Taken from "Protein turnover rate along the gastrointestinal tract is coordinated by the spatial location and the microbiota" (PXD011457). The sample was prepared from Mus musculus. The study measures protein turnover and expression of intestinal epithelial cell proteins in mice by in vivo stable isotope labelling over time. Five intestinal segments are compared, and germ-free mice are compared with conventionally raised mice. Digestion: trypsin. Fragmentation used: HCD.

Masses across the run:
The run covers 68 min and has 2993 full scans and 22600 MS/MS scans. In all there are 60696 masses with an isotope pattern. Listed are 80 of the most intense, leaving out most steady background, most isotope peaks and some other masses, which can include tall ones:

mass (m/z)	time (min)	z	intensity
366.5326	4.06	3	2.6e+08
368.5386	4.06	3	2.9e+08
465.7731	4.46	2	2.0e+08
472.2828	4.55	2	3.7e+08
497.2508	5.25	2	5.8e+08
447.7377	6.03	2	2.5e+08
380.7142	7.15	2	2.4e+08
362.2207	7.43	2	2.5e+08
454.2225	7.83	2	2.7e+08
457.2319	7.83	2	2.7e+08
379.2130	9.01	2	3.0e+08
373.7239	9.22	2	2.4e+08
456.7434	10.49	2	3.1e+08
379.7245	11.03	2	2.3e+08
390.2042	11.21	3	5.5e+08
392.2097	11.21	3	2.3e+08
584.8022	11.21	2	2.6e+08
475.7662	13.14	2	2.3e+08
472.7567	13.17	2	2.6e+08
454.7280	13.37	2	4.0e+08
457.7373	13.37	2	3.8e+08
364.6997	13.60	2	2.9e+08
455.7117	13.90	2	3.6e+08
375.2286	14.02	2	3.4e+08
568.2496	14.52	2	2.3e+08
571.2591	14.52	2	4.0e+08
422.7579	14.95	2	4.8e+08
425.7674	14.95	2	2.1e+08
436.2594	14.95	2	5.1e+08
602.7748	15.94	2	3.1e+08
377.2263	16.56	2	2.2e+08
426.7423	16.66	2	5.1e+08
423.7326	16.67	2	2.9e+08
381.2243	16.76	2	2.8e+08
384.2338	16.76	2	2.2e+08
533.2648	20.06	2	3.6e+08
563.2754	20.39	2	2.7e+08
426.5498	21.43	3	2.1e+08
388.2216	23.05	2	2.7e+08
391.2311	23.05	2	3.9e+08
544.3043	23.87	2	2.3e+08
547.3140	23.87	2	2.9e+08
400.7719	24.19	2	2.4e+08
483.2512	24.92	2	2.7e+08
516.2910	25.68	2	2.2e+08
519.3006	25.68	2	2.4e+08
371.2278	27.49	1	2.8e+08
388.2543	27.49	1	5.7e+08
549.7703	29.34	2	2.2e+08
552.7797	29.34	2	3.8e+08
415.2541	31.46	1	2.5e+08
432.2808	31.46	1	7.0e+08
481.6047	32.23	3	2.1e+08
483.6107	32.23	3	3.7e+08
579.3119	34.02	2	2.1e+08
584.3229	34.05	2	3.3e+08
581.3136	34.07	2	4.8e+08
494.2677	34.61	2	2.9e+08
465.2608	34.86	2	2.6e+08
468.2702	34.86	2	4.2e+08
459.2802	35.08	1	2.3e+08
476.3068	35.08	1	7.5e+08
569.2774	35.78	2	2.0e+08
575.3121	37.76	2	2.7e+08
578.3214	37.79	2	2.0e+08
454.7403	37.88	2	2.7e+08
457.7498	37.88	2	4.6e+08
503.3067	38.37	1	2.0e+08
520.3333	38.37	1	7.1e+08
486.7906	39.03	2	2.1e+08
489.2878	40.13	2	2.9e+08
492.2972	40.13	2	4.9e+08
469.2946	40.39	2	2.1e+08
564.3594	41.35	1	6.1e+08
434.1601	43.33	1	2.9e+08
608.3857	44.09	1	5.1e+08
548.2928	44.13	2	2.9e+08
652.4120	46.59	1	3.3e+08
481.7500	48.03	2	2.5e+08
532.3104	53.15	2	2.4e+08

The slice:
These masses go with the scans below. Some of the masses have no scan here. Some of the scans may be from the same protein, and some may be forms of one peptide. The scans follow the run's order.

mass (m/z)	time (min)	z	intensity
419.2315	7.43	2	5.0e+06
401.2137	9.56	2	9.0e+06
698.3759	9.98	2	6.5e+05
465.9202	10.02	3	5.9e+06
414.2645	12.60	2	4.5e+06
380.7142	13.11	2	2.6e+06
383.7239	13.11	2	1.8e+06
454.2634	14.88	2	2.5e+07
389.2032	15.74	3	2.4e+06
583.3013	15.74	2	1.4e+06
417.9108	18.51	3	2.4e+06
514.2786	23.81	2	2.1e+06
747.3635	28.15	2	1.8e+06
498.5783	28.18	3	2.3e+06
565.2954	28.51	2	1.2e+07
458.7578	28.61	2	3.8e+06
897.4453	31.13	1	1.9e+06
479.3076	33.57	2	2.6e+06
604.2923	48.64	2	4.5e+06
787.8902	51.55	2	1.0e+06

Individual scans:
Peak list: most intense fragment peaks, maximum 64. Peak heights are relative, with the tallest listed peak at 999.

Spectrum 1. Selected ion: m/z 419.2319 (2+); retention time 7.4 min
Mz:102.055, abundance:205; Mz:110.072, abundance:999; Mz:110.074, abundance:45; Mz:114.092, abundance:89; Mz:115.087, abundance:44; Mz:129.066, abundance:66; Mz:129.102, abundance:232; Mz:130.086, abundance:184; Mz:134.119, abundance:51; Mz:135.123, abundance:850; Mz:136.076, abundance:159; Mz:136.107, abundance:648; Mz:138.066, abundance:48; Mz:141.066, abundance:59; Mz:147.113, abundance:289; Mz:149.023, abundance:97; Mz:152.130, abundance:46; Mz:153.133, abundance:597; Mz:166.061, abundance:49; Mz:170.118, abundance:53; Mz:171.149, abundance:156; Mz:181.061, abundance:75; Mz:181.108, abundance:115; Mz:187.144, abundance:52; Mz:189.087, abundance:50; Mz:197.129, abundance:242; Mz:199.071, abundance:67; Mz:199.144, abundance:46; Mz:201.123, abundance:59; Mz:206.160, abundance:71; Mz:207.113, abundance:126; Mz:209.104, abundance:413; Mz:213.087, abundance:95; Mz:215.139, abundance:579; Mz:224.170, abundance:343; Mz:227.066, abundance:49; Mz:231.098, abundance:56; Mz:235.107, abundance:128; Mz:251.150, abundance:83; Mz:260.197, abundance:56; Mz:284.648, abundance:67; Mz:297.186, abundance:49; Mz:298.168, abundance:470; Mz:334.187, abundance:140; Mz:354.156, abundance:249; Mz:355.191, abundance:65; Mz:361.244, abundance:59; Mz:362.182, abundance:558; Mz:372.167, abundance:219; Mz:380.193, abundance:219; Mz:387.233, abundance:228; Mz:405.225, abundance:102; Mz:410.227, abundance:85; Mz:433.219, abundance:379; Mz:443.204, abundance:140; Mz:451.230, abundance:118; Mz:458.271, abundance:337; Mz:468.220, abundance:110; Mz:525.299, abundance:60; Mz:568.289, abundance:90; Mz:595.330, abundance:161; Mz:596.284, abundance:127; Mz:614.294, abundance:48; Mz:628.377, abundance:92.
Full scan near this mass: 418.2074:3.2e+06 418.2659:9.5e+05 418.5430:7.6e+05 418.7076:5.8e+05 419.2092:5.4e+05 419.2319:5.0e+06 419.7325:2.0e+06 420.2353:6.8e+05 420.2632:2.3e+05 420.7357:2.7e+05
Likeliest peptide: ELHAYAK(+6.02) (near certain, 99%)
What each peak is: 102.055 a1+, 110.072 H immonium, 135.123 y1-H2O+, 136.076 Y immonium, 136.107 y1-NH3+, 153.133 y1+, 181.108 int(HA-CO), 206.160 y2-H2O+, 207.113 int(AY-CO), 209.104 int(HA), 215.139 a2+, 224.170 y2+, 235.107 int(AY), 251.150 int(LH), 298.168 y5++, 362.182 b3-H2O+, 372.167 int(HAY), 380.193 b3+, 387.233 y3+, 410.227 precursor-H2O++, 433.219 b4-H2O+, 443.204 int(HAYA), 451.230 b4+, 458.271 y4+, 595.330 y5+, 596.284 b5-H2O+, 614.294 b5+

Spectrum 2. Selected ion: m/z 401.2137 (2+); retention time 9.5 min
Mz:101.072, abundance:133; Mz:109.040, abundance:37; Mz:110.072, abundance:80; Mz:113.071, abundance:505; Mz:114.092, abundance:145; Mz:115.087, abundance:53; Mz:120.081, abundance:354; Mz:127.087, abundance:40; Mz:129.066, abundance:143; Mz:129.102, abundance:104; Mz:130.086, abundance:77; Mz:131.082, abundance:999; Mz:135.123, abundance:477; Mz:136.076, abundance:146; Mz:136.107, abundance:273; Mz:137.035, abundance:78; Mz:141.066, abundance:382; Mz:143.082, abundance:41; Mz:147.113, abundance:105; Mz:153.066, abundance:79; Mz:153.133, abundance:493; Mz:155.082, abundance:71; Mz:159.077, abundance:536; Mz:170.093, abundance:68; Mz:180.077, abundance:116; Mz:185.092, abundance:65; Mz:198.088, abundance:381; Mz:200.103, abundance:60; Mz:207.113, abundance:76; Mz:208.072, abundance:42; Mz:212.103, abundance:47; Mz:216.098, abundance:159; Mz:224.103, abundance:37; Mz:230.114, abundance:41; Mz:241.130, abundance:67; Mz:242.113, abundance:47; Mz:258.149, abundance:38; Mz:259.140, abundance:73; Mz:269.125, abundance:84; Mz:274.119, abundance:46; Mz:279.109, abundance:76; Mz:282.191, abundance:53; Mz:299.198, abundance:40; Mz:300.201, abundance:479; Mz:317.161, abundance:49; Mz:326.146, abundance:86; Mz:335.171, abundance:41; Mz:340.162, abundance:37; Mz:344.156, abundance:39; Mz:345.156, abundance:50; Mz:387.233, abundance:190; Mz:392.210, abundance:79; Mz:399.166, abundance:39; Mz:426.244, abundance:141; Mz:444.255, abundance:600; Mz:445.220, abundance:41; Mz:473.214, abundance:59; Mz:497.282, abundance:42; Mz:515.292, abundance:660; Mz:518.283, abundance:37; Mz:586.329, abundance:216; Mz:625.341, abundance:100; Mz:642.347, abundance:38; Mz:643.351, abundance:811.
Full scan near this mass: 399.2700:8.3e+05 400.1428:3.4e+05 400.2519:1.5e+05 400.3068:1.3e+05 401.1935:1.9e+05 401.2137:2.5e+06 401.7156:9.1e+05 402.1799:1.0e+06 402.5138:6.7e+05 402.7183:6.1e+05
Likeliest peptide: GTGAAGSFK(+6.02) (near certain, 99%)
What each peak is: 101.072 int(GA-CO), 115.087 int(AA-CO), 120.081 F immonium, 129.066 int(GA), 131.082 a2+, 135.123 y1-H2O+, 136.107 y1-NH3+, 141.066 b2-H2O+, 143.082 int(AA), 153.133 y1+, 159.077 b2+, 198.088 b3-H2O+, 200.103 int(GAA), 212.103 int(TGA-H2O), 216.098 b3+, 230.114 int(TGA), 258.149 y5++, 269.125 b4-H2O+, 282.191 y2-H2O+, 300.201 y2+, 340.162 b5-H2O+, 387.233 y3+, 392.210 precursor-H2O++, 426.244 y4-H2O+, 444.255 y4+, 497.282 y5-H2O+, 515.292 y5+, 586.329 y6+, 625.341 y7-H2O+, 643.351 y7+

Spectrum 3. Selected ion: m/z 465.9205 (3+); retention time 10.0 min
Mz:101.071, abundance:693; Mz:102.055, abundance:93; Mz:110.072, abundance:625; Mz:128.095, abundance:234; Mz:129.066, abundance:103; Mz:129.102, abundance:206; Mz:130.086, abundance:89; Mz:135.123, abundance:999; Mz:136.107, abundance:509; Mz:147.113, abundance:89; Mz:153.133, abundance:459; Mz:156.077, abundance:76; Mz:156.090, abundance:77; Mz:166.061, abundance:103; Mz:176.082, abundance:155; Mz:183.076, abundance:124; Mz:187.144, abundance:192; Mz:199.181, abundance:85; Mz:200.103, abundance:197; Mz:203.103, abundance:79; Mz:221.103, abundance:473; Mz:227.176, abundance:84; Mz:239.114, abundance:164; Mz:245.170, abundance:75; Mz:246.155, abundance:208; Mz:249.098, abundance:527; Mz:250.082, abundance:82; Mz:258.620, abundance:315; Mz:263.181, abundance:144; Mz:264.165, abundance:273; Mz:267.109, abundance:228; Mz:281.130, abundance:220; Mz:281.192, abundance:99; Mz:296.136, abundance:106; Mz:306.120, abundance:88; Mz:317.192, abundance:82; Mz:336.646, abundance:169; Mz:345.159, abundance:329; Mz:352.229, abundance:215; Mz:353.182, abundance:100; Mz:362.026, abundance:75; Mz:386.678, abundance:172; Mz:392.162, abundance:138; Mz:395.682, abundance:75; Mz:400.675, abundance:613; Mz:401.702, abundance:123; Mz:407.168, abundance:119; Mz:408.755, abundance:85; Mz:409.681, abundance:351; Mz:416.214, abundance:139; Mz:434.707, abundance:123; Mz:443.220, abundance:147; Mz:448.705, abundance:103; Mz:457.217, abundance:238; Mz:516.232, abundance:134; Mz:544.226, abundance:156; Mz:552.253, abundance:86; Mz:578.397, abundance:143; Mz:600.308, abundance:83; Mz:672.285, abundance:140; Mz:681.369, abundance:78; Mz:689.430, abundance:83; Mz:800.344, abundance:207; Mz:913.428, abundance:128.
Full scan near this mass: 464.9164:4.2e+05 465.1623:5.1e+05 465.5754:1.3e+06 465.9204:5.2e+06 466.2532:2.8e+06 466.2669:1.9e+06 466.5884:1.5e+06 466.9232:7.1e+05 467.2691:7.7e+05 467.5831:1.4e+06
Likeliest peptide: EHGTHQQLLAQK(+6.02) (very likely, 90%)
What each peak is: 101.071 Q immonium, 102.055 a1+, 110.072 H immonium, 135.123 y1-H2O+, 136.107 y1-NH3+, 153.133 y1+, 199.181 int(LL-CO), 200.103 int(AQ), 227.176 int(LL), 239.114 a2+, 249.098 b2-H2O+, 263.181 y2-H2O+, 264.165 y2-NH3+, 267.109 b2+, 281.192 y2+, 296.136 a3+, 306.120 b3-H2O+, 336.646 b6-H2O++, 352.229 y3+, 400.675 b7-H2O++, 407.168 b4-H2O+, 409.681 b7++, 457.217 b8-H2O++, 544.226 b5-H2O+, 578.397 y5+, 672.285 b6-H2O+, 689.430 y6-NH3+, 800.344 b7-H2O+, 913.428 b8-H2O+

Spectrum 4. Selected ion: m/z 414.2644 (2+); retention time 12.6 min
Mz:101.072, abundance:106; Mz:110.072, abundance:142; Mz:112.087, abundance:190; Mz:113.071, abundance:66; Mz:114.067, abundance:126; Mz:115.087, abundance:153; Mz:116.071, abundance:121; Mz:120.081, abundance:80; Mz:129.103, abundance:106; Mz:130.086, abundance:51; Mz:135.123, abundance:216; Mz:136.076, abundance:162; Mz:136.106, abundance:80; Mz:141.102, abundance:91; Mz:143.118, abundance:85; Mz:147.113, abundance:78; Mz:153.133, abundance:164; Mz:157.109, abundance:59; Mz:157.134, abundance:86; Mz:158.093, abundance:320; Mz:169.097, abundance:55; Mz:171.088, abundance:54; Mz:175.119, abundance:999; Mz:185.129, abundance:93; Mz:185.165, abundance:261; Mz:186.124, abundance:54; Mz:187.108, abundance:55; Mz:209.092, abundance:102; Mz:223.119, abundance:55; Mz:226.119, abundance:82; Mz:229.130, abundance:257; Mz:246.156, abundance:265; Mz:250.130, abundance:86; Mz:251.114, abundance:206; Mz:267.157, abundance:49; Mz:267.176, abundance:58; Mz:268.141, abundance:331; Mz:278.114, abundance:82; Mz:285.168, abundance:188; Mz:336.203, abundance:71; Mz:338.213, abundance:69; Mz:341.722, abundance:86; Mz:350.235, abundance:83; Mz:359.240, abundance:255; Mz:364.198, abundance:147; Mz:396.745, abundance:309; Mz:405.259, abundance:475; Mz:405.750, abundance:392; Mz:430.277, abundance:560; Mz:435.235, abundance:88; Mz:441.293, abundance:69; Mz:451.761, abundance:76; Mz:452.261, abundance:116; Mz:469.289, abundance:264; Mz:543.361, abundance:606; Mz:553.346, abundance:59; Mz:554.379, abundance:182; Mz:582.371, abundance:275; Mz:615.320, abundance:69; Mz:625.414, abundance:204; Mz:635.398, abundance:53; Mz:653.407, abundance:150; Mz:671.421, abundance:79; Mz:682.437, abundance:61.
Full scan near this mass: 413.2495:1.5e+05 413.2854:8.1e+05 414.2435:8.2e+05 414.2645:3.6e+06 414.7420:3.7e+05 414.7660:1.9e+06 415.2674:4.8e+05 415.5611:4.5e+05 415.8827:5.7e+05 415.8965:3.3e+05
Likeliest peptide: QRIAIAR (very likely, 90%); alternatively QRLAIAR (long shot, 5%)
I/L variants: identical fragment masses.
What each peak is for the first candidate: 101.072 a1+, 112.087 R-NH3 immonium, 157.109 y1-H2O+, 157.134 int(IA-CO), 158.093 y1-NH3+, 175.119 y1+, 185.129 int(IA), 229.130 y2-NH3+, 246.156 y2+, 267.157 b2-H2O+, 268.141 b2-NH3+, 285.168 b2+, 341.722 y6-NH3++, 350.235 y6++, 359.240 y3+, 405.259 precursor-H2O++, 405.750 precursor-NH3++, 430.277 y4+, 441.293 a4+, 452.261 b4-NH3+, 469.289 b4+, 543.361 y5+, 554.379 a5+, 582.371 b5+, 625.414 a6+, 635.398 b6-H2O+, 653.407 b6+, 682.437 y6-NH3+

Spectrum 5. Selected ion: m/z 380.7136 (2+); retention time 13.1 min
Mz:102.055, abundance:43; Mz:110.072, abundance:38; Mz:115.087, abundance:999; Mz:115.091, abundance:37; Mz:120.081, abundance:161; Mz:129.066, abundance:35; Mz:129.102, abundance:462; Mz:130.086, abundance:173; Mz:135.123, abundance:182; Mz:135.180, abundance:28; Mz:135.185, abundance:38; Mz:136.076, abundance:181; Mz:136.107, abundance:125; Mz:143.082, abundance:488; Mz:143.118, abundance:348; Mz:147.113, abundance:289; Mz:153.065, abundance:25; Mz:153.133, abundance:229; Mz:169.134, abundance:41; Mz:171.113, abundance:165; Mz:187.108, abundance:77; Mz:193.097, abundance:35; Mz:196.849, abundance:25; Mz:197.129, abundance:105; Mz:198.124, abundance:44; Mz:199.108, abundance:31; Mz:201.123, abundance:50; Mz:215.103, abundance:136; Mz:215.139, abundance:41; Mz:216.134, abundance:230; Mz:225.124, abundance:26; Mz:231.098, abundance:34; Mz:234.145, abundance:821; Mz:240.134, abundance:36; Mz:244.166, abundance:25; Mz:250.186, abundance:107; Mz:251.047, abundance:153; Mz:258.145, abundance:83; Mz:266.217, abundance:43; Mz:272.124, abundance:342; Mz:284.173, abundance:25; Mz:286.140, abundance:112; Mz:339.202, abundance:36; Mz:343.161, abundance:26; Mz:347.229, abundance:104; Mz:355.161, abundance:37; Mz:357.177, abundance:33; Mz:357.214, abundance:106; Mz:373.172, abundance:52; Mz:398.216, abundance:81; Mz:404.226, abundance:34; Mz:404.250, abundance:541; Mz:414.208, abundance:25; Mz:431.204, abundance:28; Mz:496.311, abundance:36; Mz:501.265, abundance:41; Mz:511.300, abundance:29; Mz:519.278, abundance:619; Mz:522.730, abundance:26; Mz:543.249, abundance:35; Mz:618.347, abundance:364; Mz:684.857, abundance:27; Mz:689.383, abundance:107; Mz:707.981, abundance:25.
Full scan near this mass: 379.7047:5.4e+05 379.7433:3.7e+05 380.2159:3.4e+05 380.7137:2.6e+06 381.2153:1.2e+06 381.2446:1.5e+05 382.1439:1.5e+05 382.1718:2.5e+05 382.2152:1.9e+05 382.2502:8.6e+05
Likeliest peptide: AAVDGLSK (near certain, 99%)
What each peak is: 115.087 a2+, 129.102 y1-H2O+, 130.086 y1-NH3+, 143.082 b2+, 143.118 int(AV-CO), 147.113 y1+, 171.113 int(AV), 187.108 int(VD-CO), 201.123 int(LS), 215.103 int(VD), 216.134 y2-H2O+, 234.145 y2+, 240.134 int(GLS-H2O), 258.145 int(GLS), 272.124 int(VDG), 286.140 int(AVD), 343.161 int(AVDG), 347.229 y3+, 357.177 b4+, 373.172 int(DGLS), 404.250 y4+, 501.265 y5-H2O+, 519.278 y5+, 618.347 y6+, 689.383 y7+

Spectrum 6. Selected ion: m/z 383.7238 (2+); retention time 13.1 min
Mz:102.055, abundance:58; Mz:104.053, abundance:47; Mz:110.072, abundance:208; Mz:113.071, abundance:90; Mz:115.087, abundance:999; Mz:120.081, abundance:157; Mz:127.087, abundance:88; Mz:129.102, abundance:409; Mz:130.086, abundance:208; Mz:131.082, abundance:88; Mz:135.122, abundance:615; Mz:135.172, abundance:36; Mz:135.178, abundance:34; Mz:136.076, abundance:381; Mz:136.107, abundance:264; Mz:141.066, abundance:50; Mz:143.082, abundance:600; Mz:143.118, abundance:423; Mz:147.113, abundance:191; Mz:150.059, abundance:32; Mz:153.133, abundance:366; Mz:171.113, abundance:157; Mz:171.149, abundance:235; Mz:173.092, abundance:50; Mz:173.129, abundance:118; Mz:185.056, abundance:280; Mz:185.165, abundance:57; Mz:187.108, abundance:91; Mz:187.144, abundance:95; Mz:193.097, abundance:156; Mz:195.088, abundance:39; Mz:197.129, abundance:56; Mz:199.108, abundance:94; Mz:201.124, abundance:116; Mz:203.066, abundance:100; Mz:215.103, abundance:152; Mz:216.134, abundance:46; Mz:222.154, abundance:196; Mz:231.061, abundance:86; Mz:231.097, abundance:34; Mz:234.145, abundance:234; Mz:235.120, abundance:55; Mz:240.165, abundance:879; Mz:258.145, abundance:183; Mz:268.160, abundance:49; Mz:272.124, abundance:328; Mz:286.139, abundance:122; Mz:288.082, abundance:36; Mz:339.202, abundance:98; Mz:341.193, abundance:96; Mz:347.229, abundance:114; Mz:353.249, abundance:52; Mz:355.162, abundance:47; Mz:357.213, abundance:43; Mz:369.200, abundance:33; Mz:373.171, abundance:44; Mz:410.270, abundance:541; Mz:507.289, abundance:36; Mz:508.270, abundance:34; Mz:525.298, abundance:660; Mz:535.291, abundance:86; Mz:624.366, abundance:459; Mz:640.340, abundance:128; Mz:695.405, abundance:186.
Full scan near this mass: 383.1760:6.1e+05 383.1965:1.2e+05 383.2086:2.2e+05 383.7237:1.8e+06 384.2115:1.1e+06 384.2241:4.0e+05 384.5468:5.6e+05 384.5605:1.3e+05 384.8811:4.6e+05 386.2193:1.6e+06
Against scan 5, the neutral mass is about 6.02 Da heavier. Recurring here: scan 5's b2+. Shifted by that mass: that scan's y1+ to 153.133, y2+ to 240.165, y3+ to 353.249, y4+ to 410.270, y5+ to 525.298.
Likeliest peptide: AAVDGLSK(+6.02) (near certain, 99%)
What each peak is: 115.087 a2+, 135.122 y1-H2O+, 136.107 y1-NH3+, 143.082 b2+, 143.118 int(AV-CO), 153.133 y1+, 171.113 int(AV), 173.129 int(LS-CO), 187.108 int(VD-CO), 201.124 int(LS), 215.103 int(VD), 222.154 y2-H2O+, 240.165 y2+, 258.145 int(GLS), 272.124 int(VDG), 286.139 int(AVD), 339.202 y7-H2O++, 353.249 y3+, 373.171 int(DGLS), 410.270 y4+, 507.289 y5-H2O+, 508.270 y5-NH3+, 525.298 y5+, 624.366 y6+, 695.405 y7+

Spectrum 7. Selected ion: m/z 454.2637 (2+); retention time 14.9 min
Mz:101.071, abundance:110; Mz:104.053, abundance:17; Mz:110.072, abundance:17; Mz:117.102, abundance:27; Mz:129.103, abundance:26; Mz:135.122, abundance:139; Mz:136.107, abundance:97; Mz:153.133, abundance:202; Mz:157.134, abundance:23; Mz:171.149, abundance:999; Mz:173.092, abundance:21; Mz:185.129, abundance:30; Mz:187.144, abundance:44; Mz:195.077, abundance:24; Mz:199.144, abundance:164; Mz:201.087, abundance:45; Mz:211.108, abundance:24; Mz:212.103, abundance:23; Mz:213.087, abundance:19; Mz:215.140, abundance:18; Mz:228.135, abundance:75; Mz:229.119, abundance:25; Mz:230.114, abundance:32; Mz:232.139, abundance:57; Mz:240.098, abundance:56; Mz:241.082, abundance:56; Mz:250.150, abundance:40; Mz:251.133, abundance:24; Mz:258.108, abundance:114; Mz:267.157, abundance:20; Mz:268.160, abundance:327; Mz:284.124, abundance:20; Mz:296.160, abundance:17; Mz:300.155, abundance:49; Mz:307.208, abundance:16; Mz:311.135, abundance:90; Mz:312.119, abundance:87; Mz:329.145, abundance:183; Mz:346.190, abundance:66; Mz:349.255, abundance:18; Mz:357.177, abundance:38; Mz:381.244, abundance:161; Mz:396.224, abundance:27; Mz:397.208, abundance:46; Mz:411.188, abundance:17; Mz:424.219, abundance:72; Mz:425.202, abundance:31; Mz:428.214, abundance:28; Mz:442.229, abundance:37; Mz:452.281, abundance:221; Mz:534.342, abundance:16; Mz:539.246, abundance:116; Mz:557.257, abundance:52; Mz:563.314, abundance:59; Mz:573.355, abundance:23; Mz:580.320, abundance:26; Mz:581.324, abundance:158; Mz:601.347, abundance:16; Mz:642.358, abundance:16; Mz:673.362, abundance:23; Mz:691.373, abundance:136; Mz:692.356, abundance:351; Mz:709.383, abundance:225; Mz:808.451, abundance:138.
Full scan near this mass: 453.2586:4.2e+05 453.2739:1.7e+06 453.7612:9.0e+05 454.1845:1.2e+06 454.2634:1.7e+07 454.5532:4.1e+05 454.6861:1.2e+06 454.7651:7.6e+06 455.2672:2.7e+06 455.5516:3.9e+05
Likeliest peptide: VVQEALDK(+6.02) (near certain, 99%)
What each peak is: 101.071 Q immonium, 135.122 y1-H2O+, 136.107 y1-NH3+, 153.133 y1+, 157.134 int(AL-CO), 171.149 a2+, 173.092 int(EA-CO), 185.129 int(AL), 199.144 b2+, 201.087 int(EA), 228.135 int(VQ), 229.119 int(LD), 230.114 int(QE-CO), 240.098 int(QE-H2O), 250.150 y2-H2O+, 251.133 y2-NH3+, 258.108 int(QE), 268.160 y2+, 300.155 int(ALD), 311.135 int(QEA-H2O), 329.145 int(QEA), 346.190 y6-H2O++, 357.177 int(VQE), 381.244 y3+, 428.214 int(VQEA), 442.229 int(QEAL), 452.281 y4+, 563.314 y5-H2O+, 581.324 y5+, 691.373 y6-H2O+, 692.356 y6-NH3+, 709.383 y6+, 808.451 y7+

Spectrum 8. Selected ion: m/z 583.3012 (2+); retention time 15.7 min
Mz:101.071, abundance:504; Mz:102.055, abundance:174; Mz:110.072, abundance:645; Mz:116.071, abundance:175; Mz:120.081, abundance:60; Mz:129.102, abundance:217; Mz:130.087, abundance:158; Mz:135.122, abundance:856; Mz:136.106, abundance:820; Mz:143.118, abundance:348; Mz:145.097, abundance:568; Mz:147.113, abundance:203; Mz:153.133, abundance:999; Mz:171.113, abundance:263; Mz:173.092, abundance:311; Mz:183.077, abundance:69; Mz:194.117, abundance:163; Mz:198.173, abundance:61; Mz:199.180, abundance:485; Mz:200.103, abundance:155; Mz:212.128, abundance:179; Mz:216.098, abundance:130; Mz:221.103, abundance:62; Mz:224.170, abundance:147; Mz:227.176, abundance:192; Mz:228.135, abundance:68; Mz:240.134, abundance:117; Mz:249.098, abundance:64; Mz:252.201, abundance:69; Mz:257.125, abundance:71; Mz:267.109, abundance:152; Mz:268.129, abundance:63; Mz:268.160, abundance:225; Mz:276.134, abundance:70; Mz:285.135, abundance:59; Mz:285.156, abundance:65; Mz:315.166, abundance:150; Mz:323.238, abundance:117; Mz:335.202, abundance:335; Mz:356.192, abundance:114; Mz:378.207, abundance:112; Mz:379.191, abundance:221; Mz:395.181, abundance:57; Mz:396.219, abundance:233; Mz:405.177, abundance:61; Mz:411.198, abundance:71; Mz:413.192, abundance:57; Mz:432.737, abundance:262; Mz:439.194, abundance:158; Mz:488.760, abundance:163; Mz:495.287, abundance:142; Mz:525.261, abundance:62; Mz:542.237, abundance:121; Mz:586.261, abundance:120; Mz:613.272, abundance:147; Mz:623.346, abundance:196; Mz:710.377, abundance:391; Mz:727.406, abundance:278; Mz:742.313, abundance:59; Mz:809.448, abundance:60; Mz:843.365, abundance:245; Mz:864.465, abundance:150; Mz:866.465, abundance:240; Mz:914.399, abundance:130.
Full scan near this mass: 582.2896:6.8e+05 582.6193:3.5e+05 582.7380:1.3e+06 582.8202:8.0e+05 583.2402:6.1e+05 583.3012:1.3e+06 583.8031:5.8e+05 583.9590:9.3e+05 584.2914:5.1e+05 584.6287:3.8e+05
Likeliest peptide: TAEHFQEAVK(+6.02) (near certain, 99%)
What each peak is: 101.071 Q immonium, 102.055 E immonium, 110.072 H immonium, 120.081 F immonium, 135.122 y1-H2O+, 136.106 y1-NH3+, 145.097 a2+, 153.133 y1+, 173.092 b2+, 252.201 y2+, 323.238 y3+, 405.177 int(FQE), 411.198 a4+, 413.192 int(HFQ), 432.737 y7++, 439.194 b4+, 542.237 int(EHFQ), 586.261 b5+, 710.377 y6-NH3+, 727.406 y6+, 843.365 b7+, 864.465 y7+, 914.399 b8+

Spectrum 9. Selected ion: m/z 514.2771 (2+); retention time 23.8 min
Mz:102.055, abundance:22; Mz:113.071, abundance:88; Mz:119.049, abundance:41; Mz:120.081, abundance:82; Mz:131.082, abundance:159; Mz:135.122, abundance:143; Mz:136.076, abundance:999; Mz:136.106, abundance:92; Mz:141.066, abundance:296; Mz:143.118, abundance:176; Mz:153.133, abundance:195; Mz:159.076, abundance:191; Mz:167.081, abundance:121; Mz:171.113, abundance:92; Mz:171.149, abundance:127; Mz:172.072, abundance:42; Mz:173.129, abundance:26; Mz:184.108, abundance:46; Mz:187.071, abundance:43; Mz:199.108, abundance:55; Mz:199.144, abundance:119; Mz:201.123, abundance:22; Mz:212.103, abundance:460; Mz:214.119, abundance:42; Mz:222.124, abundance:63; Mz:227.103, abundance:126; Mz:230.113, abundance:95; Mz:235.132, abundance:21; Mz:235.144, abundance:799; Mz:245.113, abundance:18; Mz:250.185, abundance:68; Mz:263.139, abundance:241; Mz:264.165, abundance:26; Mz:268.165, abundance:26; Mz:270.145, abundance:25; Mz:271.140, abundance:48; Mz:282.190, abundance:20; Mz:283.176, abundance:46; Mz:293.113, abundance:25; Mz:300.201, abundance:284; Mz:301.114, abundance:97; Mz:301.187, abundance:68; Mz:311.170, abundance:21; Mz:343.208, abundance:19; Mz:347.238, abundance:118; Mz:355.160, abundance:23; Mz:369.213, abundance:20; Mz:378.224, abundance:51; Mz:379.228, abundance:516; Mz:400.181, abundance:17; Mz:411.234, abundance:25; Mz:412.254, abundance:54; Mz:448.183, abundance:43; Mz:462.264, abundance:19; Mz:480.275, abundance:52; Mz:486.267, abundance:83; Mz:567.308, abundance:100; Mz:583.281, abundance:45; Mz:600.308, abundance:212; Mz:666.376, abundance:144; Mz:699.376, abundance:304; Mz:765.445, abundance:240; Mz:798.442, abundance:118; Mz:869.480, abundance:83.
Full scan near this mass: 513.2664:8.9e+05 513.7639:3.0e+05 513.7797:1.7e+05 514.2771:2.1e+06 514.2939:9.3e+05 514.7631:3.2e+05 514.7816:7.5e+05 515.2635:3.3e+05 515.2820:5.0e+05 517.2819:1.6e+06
Likeliest peptide: GTAVVNGEFK(+6.02) (very likely, 90%)
What each peak is: 102.055 E immonium, 120.081 F immonium, 131.082 a2+, 135.122 y1-H2O+, 136.106 y1-NH3+, 141.066 b2-H2O+, 153.133 y1+, 159.076 b2+, 212.103 b3-H2O+, 230.113 b3+, 271.140 int(VNG), 282.190 y2-H2O+, 283.176 y2-NH3+, 300.201 y2+, 301.114 int(NGE), 311.170 b4-H2O+, 400.181 int(VNGE), 411.234 y3-H2O+, 448.183 int(NGEF), 486.267 y4+, 583.281 y5-NH3+, 600.308 y5+, 699.376 y6+, 798.442 y7+, 869.480 y8+

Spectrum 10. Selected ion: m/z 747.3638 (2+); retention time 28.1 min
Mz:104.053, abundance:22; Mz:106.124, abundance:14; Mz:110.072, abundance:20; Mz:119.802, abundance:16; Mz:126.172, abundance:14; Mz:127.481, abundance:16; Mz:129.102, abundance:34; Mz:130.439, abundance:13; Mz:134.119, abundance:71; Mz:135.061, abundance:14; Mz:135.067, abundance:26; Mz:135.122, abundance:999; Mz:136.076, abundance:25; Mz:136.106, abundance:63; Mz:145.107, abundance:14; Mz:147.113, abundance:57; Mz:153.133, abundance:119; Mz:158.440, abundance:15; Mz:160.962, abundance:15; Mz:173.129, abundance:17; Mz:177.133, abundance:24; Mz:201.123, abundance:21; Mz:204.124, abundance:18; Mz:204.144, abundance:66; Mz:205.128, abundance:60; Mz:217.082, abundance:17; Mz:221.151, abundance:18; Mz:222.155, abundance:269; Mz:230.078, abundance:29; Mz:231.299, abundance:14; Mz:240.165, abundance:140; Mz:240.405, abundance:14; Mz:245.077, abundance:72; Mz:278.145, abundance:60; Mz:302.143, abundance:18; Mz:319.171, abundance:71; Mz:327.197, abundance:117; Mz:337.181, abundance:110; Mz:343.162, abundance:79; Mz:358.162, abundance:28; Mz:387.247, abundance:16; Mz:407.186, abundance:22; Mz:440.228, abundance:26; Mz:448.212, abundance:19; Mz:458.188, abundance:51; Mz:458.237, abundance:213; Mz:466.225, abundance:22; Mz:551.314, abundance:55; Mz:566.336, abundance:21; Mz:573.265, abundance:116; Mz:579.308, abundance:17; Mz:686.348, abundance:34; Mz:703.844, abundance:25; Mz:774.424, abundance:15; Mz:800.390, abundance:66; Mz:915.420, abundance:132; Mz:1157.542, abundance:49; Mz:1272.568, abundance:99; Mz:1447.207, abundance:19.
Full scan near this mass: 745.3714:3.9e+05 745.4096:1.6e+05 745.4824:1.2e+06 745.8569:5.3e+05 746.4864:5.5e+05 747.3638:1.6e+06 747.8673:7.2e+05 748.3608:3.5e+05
Likeliest peptide: SK(+6.02)DEIDNLDMSSK(+6.02) (near certain, 99%)
What each peak is: 104.053 M immonium, 135.122 y1-H2O+, 136.106 y1-NH3+, 153.133 y1+, 204.144 b2-H2O+, 205.128 b2-NH3+, 217.082 int(DE-CO), 222.155 b2+, 230.078 int(DN), 240.165 y2+, 245.077 int(DE), 319.171 b3-H2O+, 327.197 y3+, 337.181 b3+, 343.162 int(IDN), 358.162 int(DEI), 440.228 y4-H2O+, 448.212 b4-H2O+, 458.188 int(DNLD), 458.237 y4+, 466.225 b4+, 551.314 a5+, 573.265 y5+, 579.308 b5+, 686.348 y6+, 703.844 y12++, 800.390 y7+, 915.420 y8+, 1157.542 y10+, 1272.568 y11+

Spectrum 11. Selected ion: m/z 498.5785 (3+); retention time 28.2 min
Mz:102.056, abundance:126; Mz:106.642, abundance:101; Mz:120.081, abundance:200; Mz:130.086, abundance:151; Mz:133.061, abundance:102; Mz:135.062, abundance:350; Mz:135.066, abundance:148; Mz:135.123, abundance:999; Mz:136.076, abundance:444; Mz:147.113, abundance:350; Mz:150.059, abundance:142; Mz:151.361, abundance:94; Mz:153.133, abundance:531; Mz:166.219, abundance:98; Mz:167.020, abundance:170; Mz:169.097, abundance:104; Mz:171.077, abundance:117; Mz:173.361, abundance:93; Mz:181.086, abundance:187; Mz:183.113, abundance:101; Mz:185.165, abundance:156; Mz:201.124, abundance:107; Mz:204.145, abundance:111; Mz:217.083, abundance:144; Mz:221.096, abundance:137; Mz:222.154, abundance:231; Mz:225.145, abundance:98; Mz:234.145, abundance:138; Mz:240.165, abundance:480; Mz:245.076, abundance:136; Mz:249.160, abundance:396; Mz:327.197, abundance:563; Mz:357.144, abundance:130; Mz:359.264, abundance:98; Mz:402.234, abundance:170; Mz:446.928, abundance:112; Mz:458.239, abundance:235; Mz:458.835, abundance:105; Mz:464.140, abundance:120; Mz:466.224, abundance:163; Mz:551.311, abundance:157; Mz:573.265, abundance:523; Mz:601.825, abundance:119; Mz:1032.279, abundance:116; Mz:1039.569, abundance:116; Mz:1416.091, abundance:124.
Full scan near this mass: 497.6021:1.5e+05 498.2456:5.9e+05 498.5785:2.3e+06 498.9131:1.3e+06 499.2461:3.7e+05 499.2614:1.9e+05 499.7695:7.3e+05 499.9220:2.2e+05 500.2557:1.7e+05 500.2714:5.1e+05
Same neutral mass as scan 10, at another charge and at about the same time. The peaks in common include scan 10's b2+, b4+, y1+, y2+, y3+, y4+ and y5+.
Likeliest peptide: SK(+6.02)DEIDNLDMSSK(+6.02) (near certain, 99%)
What each peak is: 102.056 E immonium, 135.123 y1-H2O+, 153.133 y1+, 169.097 b3++, 204.145 b2-H2O+, 222.154 b2+, 240.165 y2+, 327.197 y3+, 458.239 y4+, 466.224 b4+, 573.265 y5+

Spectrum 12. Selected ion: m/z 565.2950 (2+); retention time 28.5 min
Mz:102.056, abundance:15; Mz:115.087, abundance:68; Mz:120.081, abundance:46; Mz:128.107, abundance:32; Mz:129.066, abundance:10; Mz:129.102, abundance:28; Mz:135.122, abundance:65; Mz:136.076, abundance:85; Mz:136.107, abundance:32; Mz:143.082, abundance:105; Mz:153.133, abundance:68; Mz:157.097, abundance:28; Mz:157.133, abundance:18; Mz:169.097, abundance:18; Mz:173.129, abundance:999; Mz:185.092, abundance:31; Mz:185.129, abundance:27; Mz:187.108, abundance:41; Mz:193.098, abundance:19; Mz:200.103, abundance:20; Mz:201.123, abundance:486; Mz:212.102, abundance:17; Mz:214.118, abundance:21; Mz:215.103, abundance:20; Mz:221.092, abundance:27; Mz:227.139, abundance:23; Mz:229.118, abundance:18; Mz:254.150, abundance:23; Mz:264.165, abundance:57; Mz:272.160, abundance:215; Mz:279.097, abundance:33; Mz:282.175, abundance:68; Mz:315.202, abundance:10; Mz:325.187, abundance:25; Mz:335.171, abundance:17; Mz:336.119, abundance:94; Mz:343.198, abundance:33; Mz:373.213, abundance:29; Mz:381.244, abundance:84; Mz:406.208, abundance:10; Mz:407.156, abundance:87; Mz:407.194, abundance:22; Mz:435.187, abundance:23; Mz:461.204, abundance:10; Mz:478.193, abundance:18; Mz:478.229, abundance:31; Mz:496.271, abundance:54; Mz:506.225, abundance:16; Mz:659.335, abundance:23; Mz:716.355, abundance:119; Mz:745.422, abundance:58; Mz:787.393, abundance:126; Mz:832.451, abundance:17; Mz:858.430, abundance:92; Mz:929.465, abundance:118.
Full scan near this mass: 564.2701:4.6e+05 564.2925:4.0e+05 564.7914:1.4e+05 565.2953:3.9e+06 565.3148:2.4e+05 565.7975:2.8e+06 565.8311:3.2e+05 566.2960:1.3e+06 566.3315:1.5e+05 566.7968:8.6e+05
Likeliest peptide: SLAAAGYDVEK(+6.02) (near certain, 99%)
What each peak is: 102.056 E immonium, 115.087 int(AA-CO), 129.066 int(AG), 135.122 y1-H2O+, 136.076 Y immonium, 136.107 y1-NH3+, 143.082 int(AA), 153.133 y1+, 157.133 int(LA-CO), 173.129 a2+, 185.129 int(LA), 187.108 int(DV-CO), 193.098 int(GY-CO), 200.103 int(AAG), 201.123 b2+, 214.118 int(AAA), 215.103 int(DV), 221.092 int(GY), 229.118 int(VE), 254.150 b3-H2O+, 264.165 y2-H2O+, 272.160 b3+, 279.097 int(YD), 282.175 y2+, 315.202 a4+, 325.187 b4-H2O+, 336.119 int(GYD), 343.198 b4+, 381.244 y3+, 407.156 int(AGYD), 435.187 int(GYDV), 496.271 y4+, 659.335 y5+, 716.355 y6+, 787.393 y7+, 858.430 y8+, 929.465 y9+

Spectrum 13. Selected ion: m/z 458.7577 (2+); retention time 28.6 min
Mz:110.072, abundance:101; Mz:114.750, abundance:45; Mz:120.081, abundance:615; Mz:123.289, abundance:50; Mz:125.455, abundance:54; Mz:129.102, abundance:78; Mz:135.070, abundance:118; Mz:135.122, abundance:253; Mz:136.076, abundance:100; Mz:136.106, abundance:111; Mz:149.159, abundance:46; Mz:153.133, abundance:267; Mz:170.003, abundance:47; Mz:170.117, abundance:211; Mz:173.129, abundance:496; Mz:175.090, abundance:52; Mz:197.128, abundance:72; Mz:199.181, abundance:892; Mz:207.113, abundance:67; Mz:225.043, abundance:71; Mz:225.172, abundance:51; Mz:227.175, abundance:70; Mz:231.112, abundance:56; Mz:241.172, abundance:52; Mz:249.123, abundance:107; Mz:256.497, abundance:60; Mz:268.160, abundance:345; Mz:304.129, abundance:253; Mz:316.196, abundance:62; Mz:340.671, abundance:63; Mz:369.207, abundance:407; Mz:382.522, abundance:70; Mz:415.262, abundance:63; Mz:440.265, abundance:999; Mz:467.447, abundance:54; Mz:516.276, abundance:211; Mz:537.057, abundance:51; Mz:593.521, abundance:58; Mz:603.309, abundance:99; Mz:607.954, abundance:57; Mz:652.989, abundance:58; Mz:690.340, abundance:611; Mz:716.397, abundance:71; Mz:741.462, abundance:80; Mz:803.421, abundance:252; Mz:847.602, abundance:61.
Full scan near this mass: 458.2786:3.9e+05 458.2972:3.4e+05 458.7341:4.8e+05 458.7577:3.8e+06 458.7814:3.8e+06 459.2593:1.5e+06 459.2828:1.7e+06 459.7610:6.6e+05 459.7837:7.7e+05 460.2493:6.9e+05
Likeliest peptide: ILSSFTDK(+6.02) (near certain, 99%)
What each peak is: 120.081 F immonium, 135.122 y1-H2O+, 136.106 y1-NH3+, 153.133 y1+, 199.181 a2+, 227.175 b2+, 231.112 int(FT-H2O), 249.123 int(FT), 268.160 y2+, 369.207 y3+, 516.276 y4+, 603.309 y5+, 690.340 y6+, 803.421 y7+

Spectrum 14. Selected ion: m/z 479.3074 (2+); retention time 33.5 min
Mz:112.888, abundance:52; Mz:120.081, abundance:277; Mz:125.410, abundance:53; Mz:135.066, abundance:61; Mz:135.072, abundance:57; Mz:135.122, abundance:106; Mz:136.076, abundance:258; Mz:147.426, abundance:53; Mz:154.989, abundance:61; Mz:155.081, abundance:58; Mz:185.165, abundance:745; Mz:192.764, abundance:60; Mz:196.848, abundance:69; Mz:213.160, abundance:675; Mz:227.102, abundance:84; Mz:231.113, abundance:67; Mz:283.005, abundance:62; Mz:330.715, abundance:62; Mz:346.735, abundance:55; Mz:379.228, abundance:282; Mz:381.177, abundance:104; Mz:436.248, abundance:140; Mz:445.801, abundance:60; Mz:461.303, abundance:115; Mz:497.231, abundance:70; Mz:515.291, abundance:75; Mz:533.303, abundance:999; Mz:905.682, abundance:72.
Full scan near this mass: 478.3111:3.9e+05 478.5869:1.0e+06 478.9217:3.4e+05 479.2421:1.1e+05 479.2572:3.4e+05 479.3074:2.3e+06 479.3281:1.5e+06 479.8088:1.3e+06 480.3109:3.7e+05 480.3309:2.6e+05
Likeliest peptide: VLLVPGPEK(+6.02) (near certain, 99%)
What each peak is: 135.122 y1-H2O+, 155.081 int(PG), 185.165 a2+, 213.160 b2+, 227.102 int(PE), 379.228 y3+, 381.177 int(PGPE), 436.248 y4+, 515.291 y5-H2O+, 533.303 y5+

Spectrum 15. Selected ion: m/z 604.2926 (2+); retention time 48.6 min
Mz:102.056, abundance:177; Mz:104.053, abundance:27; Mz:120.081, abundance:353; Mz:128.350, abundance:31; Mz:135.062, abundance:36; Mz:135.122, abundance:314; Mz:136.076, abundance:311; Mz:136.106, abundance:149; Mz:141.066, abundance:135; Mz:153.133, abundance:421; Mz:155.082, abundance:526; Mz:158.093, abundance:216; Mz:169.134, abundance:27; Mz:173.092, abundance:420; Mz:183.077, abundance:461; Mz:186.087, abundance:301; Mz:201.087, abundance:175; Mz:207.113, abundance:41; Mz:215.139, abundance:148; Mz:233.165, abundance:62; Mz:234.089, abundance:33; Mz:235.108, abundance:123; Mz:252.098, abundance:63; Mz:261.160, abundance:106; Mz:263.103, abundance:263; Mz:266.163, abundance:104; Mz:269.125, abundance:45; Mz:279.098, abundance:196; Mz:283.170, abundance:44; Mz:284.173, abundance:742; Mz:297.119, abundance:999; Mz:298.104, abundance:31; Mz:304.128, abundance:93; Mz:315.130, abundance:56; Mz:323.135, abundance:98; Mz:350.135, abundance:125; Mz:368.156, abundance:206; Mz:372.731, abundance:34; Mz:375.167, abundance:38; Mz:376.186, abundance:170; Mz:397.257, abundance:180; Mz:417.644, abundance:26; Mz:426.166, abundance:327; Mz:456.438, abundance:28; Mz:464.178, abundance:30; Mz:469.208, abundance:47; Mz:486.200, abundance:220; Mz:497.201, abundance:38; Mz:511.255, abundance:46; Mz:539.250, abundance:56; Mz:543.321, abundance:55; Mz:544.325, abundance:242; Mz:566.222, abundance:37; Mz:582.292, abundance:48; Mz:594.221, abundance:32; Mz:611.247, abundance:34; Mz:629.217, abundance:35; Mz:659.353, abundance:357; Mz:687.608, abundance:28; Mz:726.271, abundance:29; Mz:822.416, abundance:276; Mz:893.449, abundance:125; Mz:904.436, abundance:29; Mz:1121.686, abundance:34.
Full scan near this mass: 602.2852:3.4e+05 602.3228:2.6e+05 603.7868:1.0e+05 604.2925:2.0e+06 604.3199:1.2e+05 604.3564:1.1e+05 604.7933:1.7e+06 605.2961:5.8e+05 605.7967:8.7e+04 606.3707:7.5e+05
Likeliest peptide: EANAYDFIMK(+6.02) (near certain, 99%)
What each peak is: 102.056 a1+, 104.053 M immonium, 120.081 F immonium, 135.122 y1-H2O+, 136.076 Y immonium, 136.106 y1-NH3+, 153.133 y1+, 158.093 int(AN-CO), 173.092 a2+, 183.077 b2-H2O+, 186.087 int(AN), 201.087 b2+, 207.113 int(AY-CO), 233.165 int(FI-CO), 235.108 int(AY), 261.160 int(FI), 263.103 int(DF), 266.163 y2-H2O+, 279.098 int(YD), 284.173 y2+, 297.119 b3-H2O+, 298.104 b3-NH3+, 315.130 b3+, 350.135 int(AYD), 368.156 b4-H2O+, 376.186 int(DFI), 397.257 y3+, 426.166 int(YDF), 464.178 int(NAYD), 497.201 int(AYDF), 539.250 int(YDFI), 544.325 y4+, 659.353 y5+, 822.416 y6+, 893.449 y7+

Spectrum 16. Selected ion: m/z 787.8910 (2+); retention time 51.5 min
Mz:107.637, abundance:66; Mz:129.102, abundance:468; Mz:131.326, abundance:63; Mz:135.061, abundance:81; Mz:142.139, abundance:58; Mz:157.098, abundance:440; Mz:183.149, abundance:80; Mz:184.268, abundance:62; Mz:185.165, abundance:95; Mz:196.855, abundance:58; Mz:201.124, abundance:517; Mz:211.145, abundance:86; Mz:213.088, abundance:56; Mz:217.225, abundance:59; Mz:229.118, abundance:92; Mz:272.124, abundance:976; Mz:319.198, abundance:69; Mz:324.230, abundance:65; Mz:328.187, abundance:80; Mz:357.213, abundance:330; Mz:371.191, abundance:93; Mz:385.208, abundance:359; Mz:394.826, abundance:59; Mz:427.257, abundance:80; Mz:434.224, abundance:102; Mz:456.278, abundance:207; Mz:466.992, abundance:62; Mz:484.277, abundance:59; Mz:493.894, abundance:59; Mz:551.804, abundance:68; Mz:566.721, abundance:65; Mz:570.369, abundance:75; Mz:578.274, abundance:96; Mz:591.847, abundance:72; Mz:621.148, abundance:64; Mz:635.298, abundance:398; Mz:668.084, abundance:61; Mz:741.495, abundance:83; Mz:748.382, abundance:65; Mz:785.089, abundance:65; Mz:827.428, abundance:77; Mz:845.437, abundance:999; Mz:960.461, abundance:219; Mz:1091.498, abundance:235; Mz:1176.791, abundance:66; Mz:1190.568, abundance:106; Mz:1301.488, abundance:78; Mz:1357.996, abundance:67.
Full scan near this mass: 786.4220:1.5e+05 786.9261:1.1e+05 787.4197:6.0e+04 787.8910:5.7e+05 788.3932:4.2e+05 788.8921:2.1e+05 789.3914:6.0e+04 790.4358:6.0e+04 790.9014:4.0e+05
Likeliest peptide: GVDIVMDPLGGSDTAK (near certain, 99%)
What each peak is: 129.102 a2+, 157.098 b2+, 183.149 int(PL-CO), 201.124 y2-NH3+, 211.145 int(PL), 213.088 int(DP), 229.118 int(DI), 272.124 b3+, 319.198 y3+, 328.187 int(VDI), 357.213 a4+, 385.208 b4+, 427.257 int(VDIV), 434.224 y4+, 456.278 a5+, 484.277 b5+, 578.274 y6+, 635.298 y7+, 748.382 y8+, 827.428 y9-H2O+, 845.437 y9+, 960.461 y10+, 1091.498 y11+, 1190.568 y12+

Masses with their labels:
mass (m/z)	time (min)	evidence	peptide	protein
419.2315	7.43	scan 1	ELHAYAK(+6.02)	Abcb1a
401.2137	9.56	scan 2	GTGAAGSFK(+6.02)	H1-1
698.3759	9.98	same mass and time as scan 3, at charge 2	EHGTHQQLLAQK(+6.02)	Abcb1a (or a close relative)
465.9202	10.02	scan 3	EHGTHQQLLAQK(+6.02)	Abcb1a (or a close relative)
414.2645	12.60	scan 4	QRIAIAR	Abcb1a (or a close relative)
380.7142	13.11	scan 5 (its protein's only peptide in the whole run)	AAVDGLSK	Aimp2 (rests on one peptide)
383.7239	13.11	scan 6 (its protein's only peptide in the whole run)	AAVDGLSK(+6.02)	Aimp2 (rests on one peptide)
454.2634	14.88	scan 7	VVQEALDK(+6.02)	Abcb1a (or a close relative)
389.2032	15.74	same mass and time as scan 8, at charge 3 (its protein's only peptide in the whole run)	TAEHFQEAVK(+6.02)	Sdf4 (rests on one peptide)
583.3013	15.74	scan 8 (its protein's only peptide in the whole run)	TAEHFQEAVK(+6.02)	Sdf4 (rests on one peptide)
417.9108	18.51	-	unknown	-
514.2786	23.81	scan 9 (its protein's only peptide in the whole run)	GTAVVNGEFK(+6.02)	Prdx3 (rests on one peptide)
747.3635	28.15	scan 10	SK(+6.02)DEIDNLDMSSK(+6.02)	Abcb1a
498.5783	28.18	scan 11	SK(+6.02)DEIDNLDMSSK(+6.02)	Abcb1a
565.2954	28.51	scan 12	SLAAAGYDVEK(+6.02)	H1-1
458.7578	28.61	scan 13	ILSSFTDK(+6.02)	Abcb1a
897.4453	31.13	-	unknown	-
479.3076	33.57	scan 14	VLLVPGPEK(+6.02)	Vat1
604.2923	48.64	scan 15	EANAYDFIMK(+6.02)	Abcb1a (or a close relative)
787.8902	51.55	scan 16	GVDIVMDPLGGSDTAK	Vat1

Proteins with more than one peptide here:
- Scans 1, 3, 4, 7, 10, 11, 13 and 15: 7 peptides of ATP-dependent translocase ABCB1 (Abcb1a, P21447). These scans cover residues 231-245, 502-511, 533-539, 640-652, 1209-1216 and 1249-1260 of its 1276 residues. 4 of the peptides could also come from a close relative.
- Scans 2 and 12: 2 peptides of Histone H1.1 (H1-1, P43275). These scans cover residues 67-77 and 100-108 of its 213 residues.
- Scans 14 and 16: 2 peptides of Synaptic vesicle membrane protein VAT-1 homolog (Vat1, Q62465). These scans cover residues 269-284 and 396-404 of its 406 residues.